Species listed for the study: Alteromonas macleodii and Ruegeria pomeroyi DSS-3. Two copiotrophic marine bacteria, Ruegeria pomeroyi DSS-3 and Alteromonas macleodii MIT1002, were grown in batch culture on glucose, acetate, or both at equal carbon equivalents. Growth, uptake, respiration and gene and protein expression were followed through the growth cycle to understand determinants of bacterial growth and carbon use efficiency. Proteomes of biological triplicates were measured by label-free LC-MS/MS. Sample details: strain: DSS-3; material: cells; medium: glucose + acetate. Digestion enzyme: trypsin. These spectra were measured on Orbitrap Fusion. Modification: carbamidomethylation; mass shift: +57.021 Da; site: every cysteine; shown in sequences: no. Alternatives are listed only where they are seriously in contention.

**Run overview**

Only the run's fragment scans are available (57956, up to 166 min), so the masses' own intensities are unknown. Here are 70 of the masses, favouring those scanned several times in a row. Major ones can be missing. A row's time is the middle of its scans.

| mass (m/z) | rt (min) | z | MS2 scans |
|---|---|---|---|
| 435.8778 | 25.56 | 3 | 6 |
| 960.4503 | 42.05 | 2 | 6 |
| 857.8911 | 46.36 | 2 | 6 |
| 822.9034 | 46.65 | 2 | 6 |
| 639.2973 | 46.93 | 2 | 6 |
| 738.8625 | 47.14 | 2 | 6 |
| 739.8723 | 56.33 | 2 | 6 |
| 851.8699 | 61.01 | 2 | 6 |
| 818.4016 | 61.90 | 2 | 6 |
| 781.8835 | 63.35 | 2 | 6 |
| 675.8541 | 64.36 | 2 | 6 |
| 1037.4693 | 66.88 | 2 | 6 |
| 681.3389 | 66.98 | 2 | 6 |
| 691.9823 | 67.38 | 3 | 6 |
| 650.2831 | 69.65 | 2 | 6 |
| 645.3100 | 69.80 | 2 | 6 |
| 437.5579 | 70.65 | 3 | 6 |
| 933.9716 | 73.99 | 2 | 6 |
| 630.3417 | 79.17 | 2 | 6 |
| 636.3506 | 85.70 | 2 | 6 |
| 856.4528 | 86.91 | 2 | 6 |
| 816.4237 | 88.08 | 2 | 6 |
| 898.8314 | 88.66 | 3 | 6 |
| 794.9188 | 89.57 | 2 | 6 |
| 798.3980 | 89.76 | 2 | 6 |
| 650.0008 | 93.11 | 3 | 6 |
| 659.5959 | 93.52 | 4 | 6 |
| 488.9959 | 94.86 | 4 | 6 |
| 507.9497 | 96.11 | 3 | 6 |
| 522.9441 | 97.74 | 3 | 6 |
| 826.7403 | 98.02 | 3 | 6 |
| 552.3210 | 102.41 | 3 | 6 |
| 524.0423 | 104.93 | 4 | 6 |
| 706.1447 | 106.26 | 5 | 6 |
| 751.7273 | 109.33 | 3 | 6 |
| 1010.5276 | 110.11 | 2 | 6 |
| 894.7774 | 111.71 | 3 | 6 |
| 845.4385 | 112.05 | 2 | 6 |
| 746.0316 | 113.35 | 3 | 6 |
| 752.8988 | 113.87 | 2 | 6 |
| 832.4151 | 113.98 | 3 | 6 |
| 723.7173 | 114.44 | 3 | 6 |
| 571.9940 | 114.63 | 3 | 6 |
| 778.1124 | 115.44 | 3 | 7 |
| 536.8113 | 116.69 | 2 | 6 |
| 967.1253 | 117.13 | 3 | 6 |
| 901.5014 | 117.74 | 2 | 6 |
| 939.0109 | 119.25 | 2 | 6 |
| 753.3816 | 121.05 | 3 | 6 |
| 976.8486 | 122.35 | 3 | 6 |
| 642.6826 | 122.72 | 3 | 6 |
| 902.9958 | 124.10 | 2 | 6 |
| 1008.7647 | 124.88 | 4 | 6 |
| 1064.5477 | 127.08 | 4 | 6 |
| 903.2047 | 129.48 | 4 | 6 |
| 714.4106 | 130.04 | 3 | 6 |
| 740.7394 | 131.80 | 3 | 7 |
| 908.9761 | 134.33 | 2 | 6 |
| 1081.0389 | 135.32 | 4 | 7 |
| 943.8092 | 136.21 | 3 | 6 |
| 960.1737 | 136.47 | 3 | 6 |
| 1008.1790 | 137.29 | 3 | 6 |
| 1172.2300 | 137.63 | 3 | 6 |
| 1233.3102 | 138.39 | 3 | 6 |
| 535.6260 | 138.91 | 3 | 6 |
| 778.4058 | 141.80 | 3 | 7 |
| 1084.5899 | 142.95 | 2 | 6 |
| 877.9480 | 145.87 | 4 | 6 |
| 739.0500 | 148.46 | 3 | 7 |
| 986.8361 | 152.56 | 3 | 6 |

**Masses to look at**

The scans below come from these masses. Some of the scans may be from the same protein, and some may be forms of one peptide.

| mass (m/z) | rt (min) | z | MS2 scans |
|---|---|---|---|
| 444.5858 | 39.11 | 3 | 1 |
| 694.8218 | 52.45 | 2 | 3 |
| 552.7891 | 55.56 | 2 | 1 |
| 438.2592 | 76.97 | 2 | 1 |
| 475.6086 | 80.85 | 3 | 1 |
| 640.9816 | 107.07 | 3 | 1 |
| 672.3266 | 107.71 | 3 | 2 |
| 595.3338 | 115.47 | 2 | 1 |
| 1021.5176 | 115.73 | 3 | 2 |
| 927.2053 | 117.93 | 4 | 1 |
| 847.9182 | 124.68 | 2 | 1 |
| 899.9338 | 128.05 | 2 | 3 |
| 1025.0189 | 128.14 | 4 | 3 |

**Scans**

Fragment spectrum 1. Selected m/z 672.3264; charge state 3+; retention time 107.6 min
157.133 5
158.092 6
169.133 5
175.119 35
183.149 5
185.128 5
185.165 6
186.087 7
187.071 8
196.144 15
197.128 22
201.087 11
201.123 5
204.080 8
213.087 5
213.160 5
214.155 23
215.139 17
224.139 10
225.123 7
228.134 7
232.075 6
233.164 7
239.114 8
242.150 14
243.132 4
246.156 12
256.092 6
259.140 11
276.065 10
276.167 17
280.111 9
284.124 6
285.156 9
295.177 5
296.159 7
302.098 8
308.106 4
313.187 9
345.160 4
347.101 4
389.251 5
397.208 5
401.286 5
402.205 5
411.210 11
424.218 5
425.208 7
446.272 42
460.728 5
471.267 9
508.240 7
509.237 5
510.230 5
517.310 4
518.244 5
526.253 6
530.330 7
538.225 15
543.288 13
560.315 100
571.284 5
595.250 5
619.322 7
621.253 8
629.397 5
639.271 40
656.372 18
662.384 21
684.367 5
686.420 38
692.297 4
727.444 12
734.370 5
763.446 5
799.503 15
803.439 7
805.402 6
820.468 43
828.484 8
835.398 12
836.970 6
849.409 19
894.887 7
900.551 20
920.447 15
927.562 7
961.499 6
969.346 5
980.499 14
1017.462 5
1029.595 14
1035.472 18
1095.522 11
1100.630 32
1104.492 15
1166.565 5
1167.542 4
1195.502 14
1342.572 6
Matched peaks: 157.133 [int LA-CO], 158.092 [y1-NH3], 175.119 [y1], 185.128 [int LA], 187.071 [int GE], 197.128 [int IT-H2O], 215.139 [int IT], 228.134 [int LN], 239.114 [int HT], 259.140 [y2-NH3], 276.065 [int DC], 276.167 [y2], 280.111 [int CF-CO], 285.156 [int LNG], 302.098 [b3], 308.106 [int CF], 347.101 [int ADC], 389.251 [y3], 397.208 [int PLAD], 425.208 [b8++], 446.272 [y4], 460.728 [b9++], 509.237 [b10-H2O++], 510.230 [a5], 518.244 [b10++], 538.225 [b5], 543.288 [y5-NH3], 560.315 [y5], 639.271 [b6], 656.372 [y6-NH3], 803.439 [y7-NH3], 820.468 [y7], 849.409 [b8], 920.447 [b9], 980.499 [y8], 1017.462 [b10-H2O], 1035.472 [b10], 1095.522 [y9], 1166.565 [y10], 1195.502 [b11], 1342.572 [b12]
Best hit: DGEVHTPLADCFLNGITR (0.99)
Protein: Branched-chain-amino-acid aminotransferase (ilvE, Q5LX36)

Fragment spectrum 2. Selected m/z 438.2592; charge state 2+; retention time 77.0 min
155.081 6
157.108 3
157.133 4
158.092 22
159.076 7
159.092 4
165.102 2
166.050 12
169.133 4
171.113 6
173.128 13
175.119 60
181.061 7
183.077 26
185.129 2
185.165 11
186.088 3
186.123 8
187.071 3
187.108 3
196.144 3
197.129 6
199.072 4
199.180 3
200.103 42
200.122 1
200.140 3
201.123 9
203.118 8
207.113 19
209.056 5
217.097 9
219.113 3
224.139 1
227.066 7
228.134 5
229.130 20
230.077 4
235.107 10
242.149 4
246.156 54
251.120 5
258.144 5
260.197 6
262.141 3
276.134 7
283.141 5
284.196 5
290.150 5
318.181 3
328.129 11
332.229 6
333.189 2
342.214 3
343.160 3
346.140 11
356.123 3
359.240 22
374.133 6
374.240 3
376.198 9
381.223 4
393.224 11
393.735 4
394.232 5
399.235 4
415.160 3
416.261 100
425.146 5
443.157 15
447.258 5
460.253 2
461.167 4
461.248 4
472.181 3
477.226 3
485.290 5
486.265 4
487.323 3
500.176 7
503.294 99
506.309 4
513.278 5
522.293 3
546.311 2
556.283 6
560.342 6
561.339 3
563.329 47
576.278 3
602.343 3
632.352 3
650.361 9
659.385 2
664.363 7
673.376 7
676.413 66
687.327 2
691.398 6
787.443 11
Matched peaks: 157.108 [y1-H2O], 158.092 [y1-NH3], 175.119 [y1], 183.077 [b2-NH3], 200.103 [b2], 229.130 [y2-NH3], 246.156 [y2], 284.196 [int LGL], 318.181 [int GLF], 376.198 [y3-NH3], 393.224 [y3], 506.309 [y4], 563.329 [y5], 659.385 [y6-NH3], 676.413 [y6], 787.443 [y7-NH3]
Best hit: AQLGLFAR (0.99)
Protein: Bordetella uptake gene family protein (SPO1073, Q5LUI1)

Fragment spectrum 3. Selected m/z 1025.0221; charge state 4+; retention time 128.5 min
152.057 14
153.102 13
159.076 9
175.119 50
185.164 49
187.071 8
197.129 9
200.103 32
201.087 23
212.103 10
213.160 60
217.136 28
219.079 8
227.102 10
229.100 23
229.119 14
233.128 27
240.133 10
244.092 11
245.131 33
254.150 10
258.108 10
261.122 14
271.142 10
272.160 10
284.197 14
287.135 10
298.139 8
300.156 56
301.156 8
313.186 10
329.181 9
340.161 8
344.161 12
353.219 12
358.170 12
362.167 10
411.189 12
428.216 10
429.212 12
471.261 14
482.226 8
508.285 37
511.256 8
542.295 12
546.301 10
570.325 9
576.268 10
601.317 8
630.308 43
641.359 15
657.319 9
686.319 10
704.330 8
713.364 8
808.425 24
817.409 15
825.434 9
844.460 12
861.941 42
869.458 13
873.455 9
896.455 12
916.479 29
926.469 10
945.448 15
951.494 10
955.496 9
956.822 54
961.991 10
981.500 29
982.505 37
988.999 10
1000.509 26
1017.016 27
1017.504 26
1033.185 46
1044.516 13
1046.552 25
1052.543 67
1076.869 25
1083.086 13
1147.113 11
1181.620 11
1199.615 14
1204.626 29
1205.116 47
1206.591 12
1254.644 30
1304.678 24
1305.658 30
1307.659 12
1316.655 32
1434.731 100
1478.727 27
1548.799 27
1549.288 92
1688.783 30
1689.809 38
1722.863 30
Matched peaks: 175.119 [y1], 185.164 [a2], 213.160 [b2], 254.150 [int GLT-H2O], 271.142 [int AQA], 272.160 [int GLT], 284.197 [b3], 287.135 [int SAQ], 300.156 [int ALD], 313.186 [int QAL], 329.181 [int AKE], 353.219 [b4-H2O], 358.170 [int ASAQ], 428.216 [int QALD], 508.285 [y4], 570.325 [b6], 576.268 [int PYTVD], 641.359 [b7], 704.330 [int PYTVDQ], 869.458 [b9], 956.822 [y26+++], 981.500 [y9], 982.505 [b10-H2O], 1000.509 [b10], 1052.543 [y10], 1083.086 [y20++], 1147.113 [y21++], 1204.626 [y22++], 1304.678 [y24++], 1307.659 [b13-H2O], 1434.731 [y26++], 1548.799 [y28++], 1549.288 [b29-H2O++]
Best hit: LVASAQALDMPMPYTVDQIEAAKEETLKASGLTDAYVR isolated at M+1 (0.90)
Protein: Branched-chain-amino-acid aminotransferase (ilvE, Q5LX36)

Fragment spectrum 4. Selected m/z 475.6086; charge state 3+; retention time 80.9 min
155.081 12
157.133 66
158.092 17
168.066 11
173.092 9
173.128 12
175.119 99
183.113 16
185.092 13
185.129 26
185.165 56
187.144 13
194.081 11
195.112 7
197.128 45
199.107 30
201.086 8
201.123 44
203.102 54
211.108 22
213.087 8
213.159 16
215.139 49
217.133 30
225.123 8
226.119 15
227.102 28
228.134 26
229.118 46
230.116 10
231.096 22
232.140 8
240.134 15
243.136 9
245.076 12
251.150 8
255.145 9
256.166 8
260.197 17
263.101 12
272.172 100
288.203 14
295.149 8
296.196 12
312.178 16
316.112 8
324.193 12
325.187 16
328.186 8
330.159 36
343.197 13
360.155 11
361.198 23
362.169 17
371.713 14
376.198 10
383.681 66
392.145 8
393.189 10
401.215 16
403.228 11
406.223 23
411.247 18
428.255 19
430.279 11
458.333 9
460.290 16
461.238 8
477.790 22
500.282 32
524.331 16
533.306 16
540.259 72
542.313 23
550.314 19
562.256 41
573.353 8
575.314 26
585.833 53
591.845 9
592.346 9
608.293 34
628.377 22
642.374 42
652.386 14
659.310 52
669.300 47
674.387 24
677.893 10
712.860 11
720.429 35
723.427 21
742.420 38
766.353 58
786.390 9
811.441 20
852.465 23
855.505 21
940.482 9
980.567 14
Matched peaks: 158.092 [y1-NH3], 175.119 [y1], 215.139 [a2], 225.123 [b2-H2O], 243.136 [b2], 255.145 [y2-NH3], 272.172 [y2], 324.193 [b3-H2O], 328.186 [int VEV], 371.713 [y6++], 401.215 [y3], 428.255 [y7++], 477.790 [y8++], 500.282 [y4], 533.306 [y9-H2O++], 542.313 [y9++], 591.845 [y10++], 592.346 [y10++ 13C], 628.377 [y5], 742.420 [y6], 855.505 [y7]
Best hit: ELVEVLNKVEPR (0.99)
Protein: Antitoxin Xre/MbcA/ParS-like toxin-binding domain-containing protein (SPOA0141, Q5LL86)
Looks chimeric with: VQPFDEAEKEAQLVHR, 4+, precursor 474.75. Ions: 228.134 [b2], 312.178 [y2], 325.187 [b3], 411.247 [y3], 524.331 [y4], 652.386 [y5], 723.427 [y6], 852.465 [y7], 980.567 [y8]

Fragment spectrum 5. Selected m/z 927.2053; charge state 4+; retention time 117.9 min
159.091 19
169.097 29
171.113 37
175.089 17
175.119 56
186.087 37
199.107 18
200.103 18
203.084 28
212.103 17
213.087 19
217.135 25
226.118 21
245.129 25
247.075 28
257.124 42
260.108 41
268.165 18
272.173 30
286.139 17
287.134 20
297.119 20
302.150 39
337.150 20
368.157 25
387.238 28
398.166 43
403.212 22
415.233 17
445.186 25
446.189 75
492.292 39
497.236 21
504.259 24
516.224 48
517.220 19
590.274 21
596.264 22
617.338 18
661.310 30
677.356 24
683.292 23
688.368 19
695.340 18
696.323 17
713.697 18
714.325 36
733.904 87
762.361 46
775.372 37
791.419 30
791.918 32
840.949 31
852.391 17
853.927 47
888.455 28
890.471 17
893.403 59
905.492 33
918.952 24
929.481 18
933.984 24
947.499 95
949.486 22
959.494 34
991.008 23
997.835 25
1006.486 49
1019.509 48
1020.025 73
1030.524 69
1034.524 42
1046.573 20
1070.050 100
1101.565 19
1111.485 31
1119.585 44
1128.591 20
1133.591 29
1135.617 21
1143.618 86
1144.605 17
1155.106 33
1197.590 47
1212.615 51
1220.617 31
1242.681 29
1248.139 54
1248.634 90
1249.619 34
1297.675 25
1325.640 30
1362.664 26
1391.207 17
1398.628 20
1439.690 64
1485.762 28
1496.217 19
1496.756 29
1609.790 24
Matched peaks: 159.091 [imm W], 175.119 [y1], 257.124 [int GQA], 260.108 [b2], 286.139 [int VAD], 398.166 [int PDGQ], 445.186 [b4], 497.236 [int PDGQV], 504.259 [int SRPY], 516.224 [b5], 596.264 [int PTPDGQ], 677.356 [y11++], 696.323 [b7-H2O], 713.697 [y18+++], 714.325 [b7], 733.904 [y12++], 791.419 [y13++], 791.918 [y13++ 13C], 840.949 [y14++], 933.984 [y15++], 991.008 [y16++], 997.835 [y27+++], 1019.509 [y17++], 1070.050 [y18++], 1111.485 [b11], 1119.585 [y19++], 1128.591 [y9-NH3], 1155.106 [y20++], 1212.615 [y21++], 1248.139 [y22++], 1248.634 [y22++ 13C], 1297.675 [y23++]
Best hit: MQGQAPTPDGQVADAVTGNWVDIHAPAWSRPYLR isolated at M+1 (0.98)
Protein: 4-hydroxybenzoate octaprenyltransferase (ubiA, Q5LMD4)

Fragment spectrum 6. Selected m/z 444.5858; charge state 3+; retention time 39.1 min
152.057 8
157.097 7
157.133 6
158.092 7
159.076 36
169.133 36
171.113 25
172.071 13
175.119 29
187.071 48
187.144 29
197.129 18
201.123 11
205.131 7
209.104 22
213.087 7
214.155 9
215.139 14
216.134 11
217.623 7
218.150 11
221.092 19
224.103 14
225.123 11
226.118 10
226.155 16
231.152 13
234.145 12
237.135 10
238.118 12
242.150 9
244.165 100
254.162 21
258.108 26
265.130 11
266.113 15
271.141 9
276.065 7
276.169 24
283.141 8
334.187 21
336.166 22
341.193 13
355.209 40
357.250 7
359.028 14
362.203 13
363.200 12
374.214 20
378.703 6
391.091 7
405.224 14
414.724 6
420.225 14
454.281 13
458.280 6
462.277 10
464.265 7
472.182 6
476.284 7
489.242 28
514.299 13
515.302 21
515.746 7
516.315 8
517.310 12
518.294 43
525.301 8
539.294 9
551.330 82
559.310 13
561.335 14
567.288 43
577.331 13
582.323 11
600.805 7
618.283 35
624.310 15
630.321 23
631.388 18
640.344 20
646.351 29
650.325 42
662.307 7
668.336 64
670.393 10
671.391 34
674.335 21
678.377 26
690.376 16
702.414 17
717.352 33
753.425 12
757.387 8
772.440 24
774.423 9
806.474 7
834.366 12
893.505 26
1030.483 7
Matched peaks: 201.123 [y2-NH3], 218.150 [y2], 237.135 [b2-NH3], 254.162 [b2], 276.169 [y5++], 334.187 [int PVH], 341.193 [b3], 355.209 [y3], 405.224 [int PVHA], 454.281 [y4], 539.294 [a5], 551.330 [y5], 567.288 [b5], 640.344 [a6], 650.325 [b6-H2O], 668.336 [b6]
Best hit: RPSPETIPVHAK (0.99)
Protein: Branched-chain-amino-acid aminotransferase (ilvE, Q5LX36)
Looks chimeric with: AVNGVSKTTITSR, 3+, precursor 445.25. Ions: 171.113 [b2], 175.119 [y1], 363.200 [y3], 476.284 [y4], 577.331 [y5], 678.377 [y6], 806.474 [y7], 893.505 [y8]

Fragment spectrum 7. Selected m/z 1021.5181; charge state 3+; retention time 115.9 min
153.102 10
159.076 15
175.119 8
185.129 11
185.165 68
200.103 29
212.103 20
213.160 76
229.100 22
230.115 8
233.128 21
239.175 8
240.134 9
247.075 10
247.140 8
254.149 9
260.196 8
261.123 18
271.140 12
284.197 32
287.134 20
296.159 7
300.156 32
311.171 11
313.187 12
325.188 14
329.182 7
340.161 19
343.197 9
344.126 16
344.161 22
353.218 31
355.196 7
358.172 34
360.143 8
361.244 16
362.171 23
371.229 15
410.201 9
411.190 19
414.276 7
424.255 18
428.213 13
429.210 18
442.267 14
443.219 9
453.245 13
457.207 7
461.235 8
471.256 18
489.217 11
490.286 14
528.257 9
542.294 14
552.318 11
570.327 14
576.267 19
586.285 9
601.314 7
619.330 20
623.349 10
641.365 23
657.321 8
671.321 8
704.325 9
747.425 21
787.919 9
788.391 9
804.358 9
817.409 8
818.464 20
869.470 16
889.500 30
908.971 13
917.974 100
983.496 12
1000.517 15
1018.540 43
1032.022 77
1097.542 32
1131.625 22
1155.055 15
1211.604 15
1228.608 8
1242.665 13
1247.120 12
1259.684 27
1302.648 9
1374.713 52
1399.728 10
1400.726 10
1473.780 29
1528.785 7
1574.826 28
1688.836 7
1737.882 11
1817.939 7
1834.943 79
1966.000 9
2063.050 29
Matched peaks: 159.076 [int AS], 185.129 [int AL], 185.165 [a2], 200.103 [int AQ], 212.103 [int ASA-H2O], 213.160 [b2], 229.100 [int MP], 230.115 [int ASA], 233.128 [int PY-CO], 247.075 [int DM], 260.196 [y2], 261.123 [int PY], 271.140 [int AQA], 284.197 [b3], 287.134 [int SAQ], 300.156 [int ALD], 311.171 [int AKE-H2O], 313.187 [int QAL], 329.182 [int AKE], 344.126 [int DMP], 344.161 [int PYT-H2O], 353.218 [b4-H2O], 358.172 [int ASAQ], 360.143 [int MPM], 361.244 [y3], 362.171 [int PYT], 371.229 [b4], 424.255 [b5-H2O], 428.213 [int QALD], 442.267 [b5], 489.217 [int PMPY], 490.286 [y4], 552.318 [b6-H2O], 570.327 [b6], 576.267 [int PYTVD], 601.314 [y5-H2O], 619.330 [y5], 623.349 [b7-H2O], 641.365 [b7], 704.325 [int PYTVDQ], 747.425 [y6], 787.919 [y14++], 818.464 [y7], 869.470 [b9], 889.500 [y8], 908.971 [y16-H2O++], 917.974 [y16++], 983.496 [y17++], 1000.517 [b10], 1018.540 [y9], 1032.022 [y18++], 1097.542 [y19++], 1131.625 [y10], 1155.055 [y20++], 1211.604 [y21++], 1228.608 [b12], 1242.665 [y11-NH3], 1247.120 [y22++], 1259.684 [y11], 1374.713 [y12], 1473.780 [y13], 1574.826 [y14], 1688.836 [b16], 1737.882 [y15], 1834.943 [y16], 1966.000 [y17], 2063.050 [y18]
Best hit: LVASAQALDMPMPYTVDQIEAAKEETLK (0.99)
Protein: Branched-chain-amino-acid aminotransferase (ilvE, Q5LX36)

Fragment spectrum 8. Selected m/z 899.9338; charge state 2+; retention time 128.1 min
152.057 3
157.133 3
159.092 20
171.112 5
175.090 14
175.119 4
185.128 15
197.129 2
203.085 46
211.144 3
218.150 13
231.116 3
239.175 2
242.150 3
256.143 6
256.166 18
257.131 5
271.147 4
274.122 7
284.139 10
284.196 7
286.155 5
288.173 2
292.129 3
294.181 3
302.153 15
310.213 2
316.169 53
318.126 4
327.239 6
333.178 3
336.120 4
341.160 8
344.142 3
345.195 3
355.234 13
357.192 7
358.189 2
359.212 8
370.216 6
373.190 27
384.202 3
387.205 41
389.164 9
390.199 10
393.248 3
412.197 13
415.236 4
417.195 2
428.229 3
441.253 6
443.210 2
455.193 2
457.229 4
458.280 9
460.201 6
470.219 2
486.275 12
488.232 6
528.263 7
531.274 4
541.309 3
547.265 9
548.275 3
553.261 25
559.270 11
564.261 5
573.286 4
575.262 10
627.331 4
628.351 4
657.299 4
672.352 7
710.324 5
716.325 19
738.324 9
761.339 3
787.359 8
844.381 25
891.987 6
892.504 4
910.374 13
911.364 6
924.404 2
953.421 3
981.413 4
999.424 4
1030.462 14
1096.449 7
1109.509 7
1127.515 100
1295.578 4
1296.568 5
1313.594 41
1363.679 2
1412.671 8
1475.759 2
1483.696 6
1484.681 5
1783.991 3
Matched peaks: 157.133 [int AI-CO], 159.092 [imm W], 171.112 [int AV], 175.090 [a2], 185.128 [int AI], 203.085 [b2], 218.150 [y2], 256.143 [int WP-CO], 256.166 [int AIA], 284.139 [int WP], 284.196 [int IAV], 286.155 [int VW], 288.173 [a3], 292.129 [int GAY], 316.169 [b3], 333.178 [y3], 336.120 [int YGD], 341.160 [int PWG], 355.234 [int AIAV], 357.192 [int AVW], 359.212 [a4], 387.205 [b4], 390.199 [y4], 412.197 [int PWGA], 455.193 [int GAYY], 458.280 [a5], 470.219 [int WPW], 486.275 [b5], 553.261 [y5], 564.261 [y10++], 575.262 [int PWGAY], 657.299 [y11++], 672.352 [b6], 716.325 [y6], 738.324 [int PWGAYY], 787.359 [y7], 844.381 [y8], 1030.462 [y9], 1109.509 [y10-H2O], 1127.515 [y10], 1295.578 [y11-H2O], 1296.568 [y11-NH3], 1313.594 [y11], 1412.671 [y12], 1483.696 [y13]
Best hit: MAIAVWPWGAYYGDAK (0.99)
Protein: Branched-chain-amino-acid aminotransferase (ilvE, Q5LX36)

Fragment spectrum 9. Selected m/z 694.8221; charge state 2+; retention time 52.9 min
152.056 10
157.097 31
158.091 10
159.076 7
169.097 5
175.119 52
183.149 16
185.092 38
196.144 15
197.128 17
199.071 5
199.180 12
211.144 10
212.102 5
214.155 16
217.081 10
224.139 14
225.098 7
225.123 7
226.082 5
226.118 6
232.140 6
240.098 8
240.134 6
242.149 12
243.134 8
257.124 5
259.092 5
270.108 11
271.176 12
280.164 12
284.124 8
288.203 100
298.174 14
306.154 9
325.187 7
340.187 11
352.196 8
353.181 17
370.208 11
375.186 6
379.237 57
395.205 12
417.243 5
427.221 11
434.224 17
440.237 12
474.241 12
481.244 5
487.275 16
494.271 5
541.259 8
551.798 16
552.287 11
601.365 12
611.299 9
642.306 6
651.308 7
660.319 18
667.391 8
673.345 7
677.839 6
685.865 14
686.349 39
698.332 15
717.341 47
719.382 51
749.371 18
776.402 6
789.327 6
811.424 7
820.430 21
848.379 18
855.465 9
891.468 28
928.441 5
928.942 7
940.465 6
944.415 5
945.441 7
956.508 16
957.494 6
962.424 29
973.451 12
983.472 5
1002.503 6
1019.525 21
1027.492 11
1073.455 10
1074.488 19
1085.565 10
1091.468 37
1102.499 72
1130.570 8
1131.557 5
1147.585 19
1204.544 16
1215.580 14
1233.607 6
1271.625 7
Matched peaks: 157.097 [a2], 185.092 [b2], 280.164 [b3-H2O], 284.124 [int GPE], 298.174 [b3], 340.187 [int PIE], 427.221 [b4], 434.224 [y4], 541.259 [b5], 642.306 [y6-H2O], 651.308 [y12++], 660.319 [y6], 717.341 [y7], 848.379 [y8], 944.415 [y9-H2O], 962.424 [y9], 1073.455 [y10-H2O], 1091.468 [y10], 1204.544 [y11]
Best hit: SPIENMGPEGTEK (0.99)
Protein: Bordetella uptake gene family protein (SPO1073, Q5LUI1)
Looks chimeric with: QLQQATPQVYGR, 2+, precursor 694.87. Ions: 175.119 [y1], 232.140 [y2], 242.149 [b2], 370.208 [b3], 395.205 [y3], 494.271 [y4], 719.382 [y6], 820.430 [y7], 891.468 [y8], 1019.525 [y9], 1147.585 [y10]

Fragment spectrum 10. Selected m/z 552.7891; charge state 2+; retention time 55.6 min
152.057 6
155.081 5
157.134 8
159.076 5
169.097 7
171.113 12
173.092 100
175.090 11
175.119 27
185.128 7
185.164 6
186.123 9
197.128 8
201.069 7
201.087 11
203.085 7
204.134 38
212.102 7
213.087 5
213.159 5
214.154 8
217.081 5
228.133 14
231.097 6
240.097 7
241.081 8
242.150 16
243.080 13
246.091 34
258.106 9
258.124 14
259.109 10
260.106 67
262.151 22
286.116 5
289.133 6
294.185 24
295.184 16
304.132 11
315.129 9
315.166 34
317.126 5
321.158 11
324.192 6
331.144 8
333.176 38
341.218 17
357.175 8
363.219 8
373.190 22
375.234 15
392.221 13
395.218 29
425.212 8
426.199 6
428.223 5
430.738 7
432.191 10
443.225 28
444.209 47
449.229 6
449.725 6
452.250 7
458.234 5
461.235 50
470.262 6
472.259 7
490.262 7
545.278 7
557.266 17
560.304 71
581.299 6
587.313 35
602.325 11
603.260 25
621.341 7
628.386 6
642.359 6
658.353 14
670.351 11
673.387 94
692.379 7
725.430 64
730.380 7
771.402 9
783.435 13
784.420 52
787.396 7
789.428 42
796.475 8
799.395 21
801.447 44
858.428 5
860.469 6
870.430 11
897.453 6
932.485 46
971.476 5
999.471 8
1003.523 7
Matched peaks: 155.081 [b2-H2O], 173.092 [b2], 175.090 [int AM-CO], 185.164 [int LV-CO], 186.123 [y2-H2O], 203.085 [int AM], 204.134 [y2], 213.159 [int LV], 214.154 [int QL-CO], 228.133 [int VQ], 242.150 [int QL], 260.106 [int MQ], 304.132 [b3], 315.129 [int QEG], 315.166 [y3-H2O], 331.144 [int AMQ], 333.176 [y3], 341.218 [int QLV], 357.175 [int VQE], 373.190 [int MQL], 392.221 [y7-H2O++], 432.191 [b4], 443.225 [y4-H2O], 444.209 [y4-NH3], 458.234 [y8-NH3++], 461.235 [y4], 470.262 [int LVQE], 472.259 [int MQLV], 545.278 [b5], 560.304 [y5], 673.387 [y6], 783.435 [y7-H2O], 784.420 [y7-NH3], 801.447 [y7], 932.485 [y8], 1003.523 [y9]
Best hit: TAMQLVQEGK (0.99)
Protein: Antitoxin Xre/MbcA/ParS-like toxin-binding domain-containing protein (SPOA0141, Q5LL86)
Looks chimeric with: ARAEELEAEAPDTVR, 3+, precursor 552.94. Ions: 175.119 [y1], 375.234 [y3], 428.223 [b4], 490.262 [y4], 557.266 [b5], 587.313 [y5], 658.353 [y6], 670.351 [b6], 787.396 [y7], 799.395 [b7], 858.428 [y8], 870.430 [b8], 999.471 [b9]

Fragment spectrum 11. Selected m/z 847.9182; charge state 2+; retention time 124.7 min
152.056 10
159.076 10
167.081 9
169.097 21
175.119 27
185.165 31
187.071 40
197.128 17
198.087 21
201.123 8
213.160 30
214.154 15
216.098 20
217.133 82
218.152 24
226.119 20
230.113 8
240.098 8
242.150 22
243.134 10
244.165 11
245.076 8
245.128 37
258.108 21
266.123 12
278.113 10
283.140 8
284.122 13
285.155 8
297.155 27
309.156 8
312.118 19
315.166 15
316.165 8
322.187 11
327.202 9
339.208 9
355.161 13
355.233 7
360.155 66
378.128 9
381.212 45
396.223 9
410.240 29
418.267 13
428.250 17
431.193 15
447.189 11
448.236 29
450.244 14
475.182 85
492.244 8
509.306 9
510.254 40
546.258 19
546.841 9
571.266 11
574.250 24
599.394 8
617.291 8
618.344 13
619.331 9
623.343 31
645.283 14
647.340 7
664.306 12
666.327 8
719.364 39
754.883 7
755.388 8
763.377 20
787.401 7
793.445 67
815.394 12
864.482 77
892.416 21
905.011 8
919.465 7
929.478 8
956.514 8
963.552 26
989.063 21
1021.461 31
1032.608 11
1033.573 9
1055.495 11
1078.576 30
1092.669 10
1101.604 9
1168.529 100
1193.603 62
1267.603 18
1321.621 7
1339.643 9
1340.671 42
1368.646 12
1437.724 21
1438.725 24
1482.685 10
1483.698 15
Matched peaks: 159.076 [a2], 187.071 [b2], 201.123 [y2-NH3], 218.152 [y2], 230.113 [a3], 240.098 [b3-H2O], 242.150 [int AGL], 258.108 [b3], 284.122 [int DAP], 316.165 [int APF], 355.161 [b4], 355.233 [int AGLI], 360.155 [int PFD], 378.128 [int FDD], 381.212 [y3], 431.193 [int DAPF], 475.182 [int PFDD], 492.244 [y4-H2O], 510.254 [y4], 574.250 [int PFDDV], 623.343 [y5], 645.283 [int PFDDVA], 719.364 [y13++], 754.883 [y14++], 755.388 [y14++ 13C], 793.445 [y7], 864.482 [y8], 963.552 [y9], 1078.576 [y10], 1193.603 [y11], 1340.671 [y12], 1437.724 [y13], 1438.725 [y13 13C]
Best hit: ADAPFDDVAGLIEYAK (0.99)
Protein: Bordetella uptake gene family protein (SPO1073, Q5LUI1)
Looks chimeric with: IVNTVFEEVTDAMAR, 2+, precursor 847.92. Ions: 175.119 [y1], 213.160 [b2], 327.202 [b3], 428.250 [b4], 448.236 [y4], 664.306 [y6], 763.377 [y7], 892.416 [y8], 1021.461 [y9], 1168.529 [y10], 1267.603 [y11], 1368.646 [y12], 1482.685 [y13]

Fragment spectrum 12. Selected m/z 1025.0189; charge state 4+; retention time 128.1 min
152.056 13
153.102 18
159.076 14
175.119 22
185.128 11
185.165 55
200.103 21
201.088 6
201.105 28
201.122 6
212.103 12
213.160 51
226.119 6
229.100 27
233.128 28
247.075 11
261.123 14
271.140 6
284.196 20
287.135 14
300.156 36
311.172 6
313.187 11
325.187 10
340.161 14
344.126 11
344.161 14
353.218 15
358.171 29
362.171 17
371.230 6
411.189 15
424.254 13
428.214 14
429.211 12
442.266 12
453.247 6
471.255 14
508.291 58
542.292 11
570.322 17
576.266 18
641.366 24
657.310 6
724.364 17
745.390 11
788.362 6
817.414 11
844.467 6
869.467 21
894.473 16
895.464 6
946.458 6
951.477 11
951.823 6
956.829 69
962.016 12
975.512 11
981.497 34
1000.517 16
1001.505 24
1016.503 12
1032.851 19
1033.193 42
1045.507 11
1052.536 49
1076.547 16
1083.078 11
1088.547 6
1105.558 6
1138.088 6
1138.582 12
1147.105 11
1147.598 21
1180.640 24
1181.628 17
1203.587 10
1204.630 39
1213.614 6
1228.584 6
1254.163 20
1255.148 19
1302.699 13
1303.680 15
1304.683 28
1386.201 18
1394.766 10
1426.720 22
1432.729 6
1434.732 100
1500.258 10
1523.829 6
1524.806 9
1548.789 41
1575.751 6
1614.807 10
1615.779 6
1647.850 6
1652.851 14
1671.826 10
Matched peaks: 159.076 [int AS], 175.119 [y1], 185.128 [int AL], 185.165 [a2], 200.103 [int AQ], 201.088 [int EA], 201.105 [int MP-CO], 201.122 [int TV], 213.160 [b2], 229.100 [int MP], 233.128 [int PY-CO], 247.075 [int DM], 261.123 [int PY], 271.140 [int AQA], 284.196 [b3], 287.135 [int SAQ], 300.156 [int ALD], 313.187 [int QAL], 344.126 [int DMP], 344.161 [int PYT-H2O], 353.218 [b4-H2O], 358.171 [int ASAQ], 362.171 [int PYT], 371.230 [b4], 424.254 [b5-H2O], 428.214 [int QALD], 442.266 [b5], 508.291 [y4], 570.322 [b6], 576.266 [int PYTVD], 641.366 [b7], 724.364 [y6], 869.467 [b9], 894.473 [y8], 956.829 [y26+++], 962.016 [y18++], 981.497 [y9], 1000.517 [b10], 1032.851 [y28+++], 1033.193 [y28+++ 13C], 1052.536 [y10], 1076.547 [y29+++], 1083.078 [y20++], 1138.088 [y21-H2O++], 1138.582 [y21-NH3++], 1147.105 [y21++], 1147.598 [y21++ 13C], 1180.640 [y11], 1204.630 [y22++], 1213.614 [b23-H2O++], 1228.584 [b12], 1254.163 [y23++], 1304.683 [y24++], 1386.201 [y25++], 1394.766 [y13], 1434.732 [y26++], 1500.258 [y27++], 1523.829 [y14], 1548.789 [y28++], 1652.851 [y15], 1671.826 [y30++]
Best hit: LVASAQALDMPMPYTVDQIEAAKEETLKASGLTDAYVR isolated at M+1 (0.99)
Protein: Branched-chain-amino-acid aminotransferase (ilvE, Q5LX36)

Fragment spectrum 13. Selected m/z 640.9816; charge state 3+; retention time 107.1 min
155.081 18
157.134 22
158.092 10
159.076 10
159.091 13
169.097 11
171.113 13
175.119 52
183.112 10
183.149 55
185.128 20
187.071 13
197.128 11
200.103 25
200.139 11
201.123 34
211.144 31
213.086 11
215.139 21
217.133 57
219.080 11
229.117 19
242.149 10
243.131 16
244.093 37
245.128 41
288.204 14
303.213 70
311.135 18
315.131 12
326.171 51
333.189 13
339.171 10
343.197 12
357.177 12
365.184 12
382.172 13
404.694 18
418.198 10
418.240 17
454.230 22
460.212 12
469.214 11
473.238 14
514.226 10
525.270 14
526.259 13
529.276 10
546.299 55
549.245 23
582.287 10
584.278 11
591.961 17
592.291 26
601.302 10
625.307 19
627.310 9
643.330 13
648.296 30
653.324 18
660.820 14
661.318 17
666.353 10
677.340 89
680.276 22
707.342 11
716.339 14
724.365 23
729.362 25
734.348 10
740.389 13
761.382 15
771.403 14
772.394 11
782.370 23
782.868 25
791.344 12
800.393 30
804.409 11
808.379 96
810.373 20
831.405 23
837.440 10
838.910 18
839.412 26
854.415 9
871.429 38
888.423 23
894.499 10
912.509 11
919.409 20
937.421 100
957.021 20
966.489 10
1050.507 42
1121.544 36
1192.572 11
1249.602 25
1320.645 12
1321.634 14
Matched peaks: 157.134 [int AL-CO], 183.149 [int PL-CO], 185.128 [int AL], 200.103 [int QA], 201.123 [int LD-CO], 211.144 [int PL], 215.139 [int LE-CO], 217.133 [a2], 229.117 [int LD], 243.131 [int LE], 244.093 [int DQ], 245.128 [b2], 303.213 [y2], 315.131 [int DQA], 326.171 [int PLD], 339.171 [y5++], 357.177 [int LDQ], 404.694 [y6++], 418.240 [y3], 454.230 [int PLDQ], 460.212 [y7-H2O++], 469.214 [y7++], 473.238 [b4], 525.270 [int PLDQA], 529.276 [y4-NH3], 546.299 [y4], 582.287 [int PLDQAG], 584.278 [b5-NH3], 591.961 [y16+++], 592.291 [y16+++ 13C], 601.302 [b5], 625.307 [y11++], 660.820 [y12++], 661.318 [y12++ 13C], 677.340 [y5], 716.339 [y13-NH3++], 729.362 [b7], 772.394 [a8], 782.370 [y14++], 782.868 [y14++ 13C], 800.393 [b8], 808.379 [y6], 838.910 [y15++], 839.412 [y15++ 13C], 871.429 [b9], 919.409 [y7-H2O], 937.421 [y7], 1050.507 [y8], 1121.544 [y9], 1192.572 [y10], 1249.602 [y11], 1320.645 [y12]
Best hit: FPLDQAGAALEMMQDRK (0.99)
Protein: Oxidoreductase, zinc-binding dehydrogenase family (SPO1969, Q5LS01)

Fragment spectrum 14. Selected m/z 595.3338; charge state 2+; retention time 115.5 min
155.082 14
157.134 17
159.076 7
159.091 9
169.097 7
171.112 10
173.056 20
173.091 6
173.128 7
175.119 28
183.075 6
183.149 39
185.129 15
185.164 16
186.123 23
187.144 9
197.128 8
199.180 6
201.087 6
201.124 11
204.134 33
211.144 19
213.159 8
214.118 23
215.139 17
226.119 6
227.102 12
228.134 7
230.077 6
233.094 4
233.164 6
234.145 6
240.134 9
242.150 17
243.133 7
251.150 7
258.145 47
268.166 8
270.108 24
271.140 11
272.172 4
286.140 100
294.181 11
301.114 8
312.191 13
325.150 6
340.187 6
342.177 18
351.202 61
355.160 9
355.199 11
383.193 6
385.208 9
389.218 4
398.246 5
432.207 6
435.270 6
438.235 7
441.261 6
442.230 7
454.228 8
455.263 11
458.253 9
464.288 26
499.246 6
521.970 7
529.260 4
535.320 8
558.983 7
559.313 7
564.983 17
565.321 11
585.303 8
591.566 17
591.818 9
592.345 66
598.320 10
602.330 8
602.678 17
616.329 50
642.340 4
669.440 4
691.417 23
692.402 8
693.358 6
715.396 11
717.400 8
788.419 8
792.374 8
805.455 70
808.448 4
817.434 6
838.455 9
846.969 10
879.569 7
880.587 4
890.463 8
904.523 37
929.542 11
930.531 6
Matched peaks: 173.056 [b2], 186.123 [y2-H2O], 204.134 [y2], 228.134 [int VGA], 242.150 [int GAL], 258.145 [a3], 271.140 [int NVG], 286.140 [b3], 342.177 [int NVGA], 351.202 [y3], 385.208 [b4], 389.218 [int GALF], 464.288 [y4], 499.246 [b5], 535.320 [y5], 592.345 [y6], 598.320 [b6], 691.417 [y7], 805.455 [y8], 904.523 [y9]
Best hit: DGLVNVGALFGK (0.99)
Protein: Bordetella uptake gene family protein (SPO1073, Q5LUI1)
Looks chimeric with: SSGSLPIPITIVPGDLSK, 3+, precursor 594.34. Ions: 234.145 [y2], 432.207 [b5], 529.260 [b6], 616.329 [y6], 715.396 [y7]

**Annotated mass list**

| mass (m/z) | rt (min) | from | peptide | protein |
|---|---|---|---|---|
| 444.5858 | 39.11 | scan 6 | RPSPETIPVHAK | ilvE |
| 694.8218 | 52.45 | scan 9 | SPIENMGPEGTEK | Bordetella uptake gene family protein (Q5LUI1) |
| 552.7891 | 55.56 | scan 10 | TAMQLVQEGK | Antitoxin Xre/MbcA/ParS-like toxin-binding domain-containing protein (Q5LL86) |
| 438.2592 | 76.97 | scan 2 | AQLGLFAR | Bordetella uptake gene family protein (Q5LUI1) |
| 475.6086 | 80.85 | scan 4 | ELVEVLNKVEPR | Antitoxin Xre/MbcA/ParS-like toxin-binding domain-containing protein (Q5LL86) |
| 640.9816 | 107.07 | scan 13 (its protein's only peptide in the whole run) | FPLDQAGAALEMMQDRK | Oxidoreductase, zinc-binding dehydrogenase family (Q5LS01) (rests on one peptide) |
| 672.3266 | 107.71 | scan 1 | DGEVHTPLADCFLNGITR | ilvE |
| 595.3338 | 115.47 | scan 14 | DGLVNVGALFGK | Bordetella uptake gene family protein (Q5LUI1) |
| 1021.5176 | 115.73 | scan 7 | LVASAQALDMPMPYTVDQIEAAKEETLK | ilvE |
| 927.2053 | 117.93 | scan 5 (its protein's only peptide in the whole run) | MQGQAPTPDGQVADAVTGNWVDIHAPAWSRPYLR isolated at M+1 | ubiA (rests on one peptide) |
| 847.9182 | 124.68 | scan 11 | ADAPFDDVAGLIEYAK | Bordetella uptake gene family protein (Q5LUI1) |
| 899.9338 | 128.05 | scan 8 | MAIAVWPWGAYYGDAK | ilvE |
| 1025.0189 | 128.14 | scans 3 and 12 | LVASAQALDMPMPYTVDQIEAAKEETLKASGLTDAYVR isolated at M+1 | ilvE |

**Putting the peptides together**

- Scans 1, 3, 6, 7, 8 and 12: 5 peptides of Branched-chain-amino-acid aminotransferase (ilvE, Q5LX36). These scans cover residues 59-96, 118-133, 146-157 and 202-219 of its 288 residues.
- Scans 2, 9, 11 and 14: 4 peptides of Bordetella uptake gene family protein (SPO1073, Q5LUI1). These scans cover residues 125-148, 287-299 and 303-314 of its 314 residues.
- Scans 4 and 10: 2 peptides of Antitoxin Xre/MbcA/ParS-like toxin-binding domain-containing protein (SPOA0141, Q5LL86). These scans cover residues 56-67 and 90-99 of its 116 residues.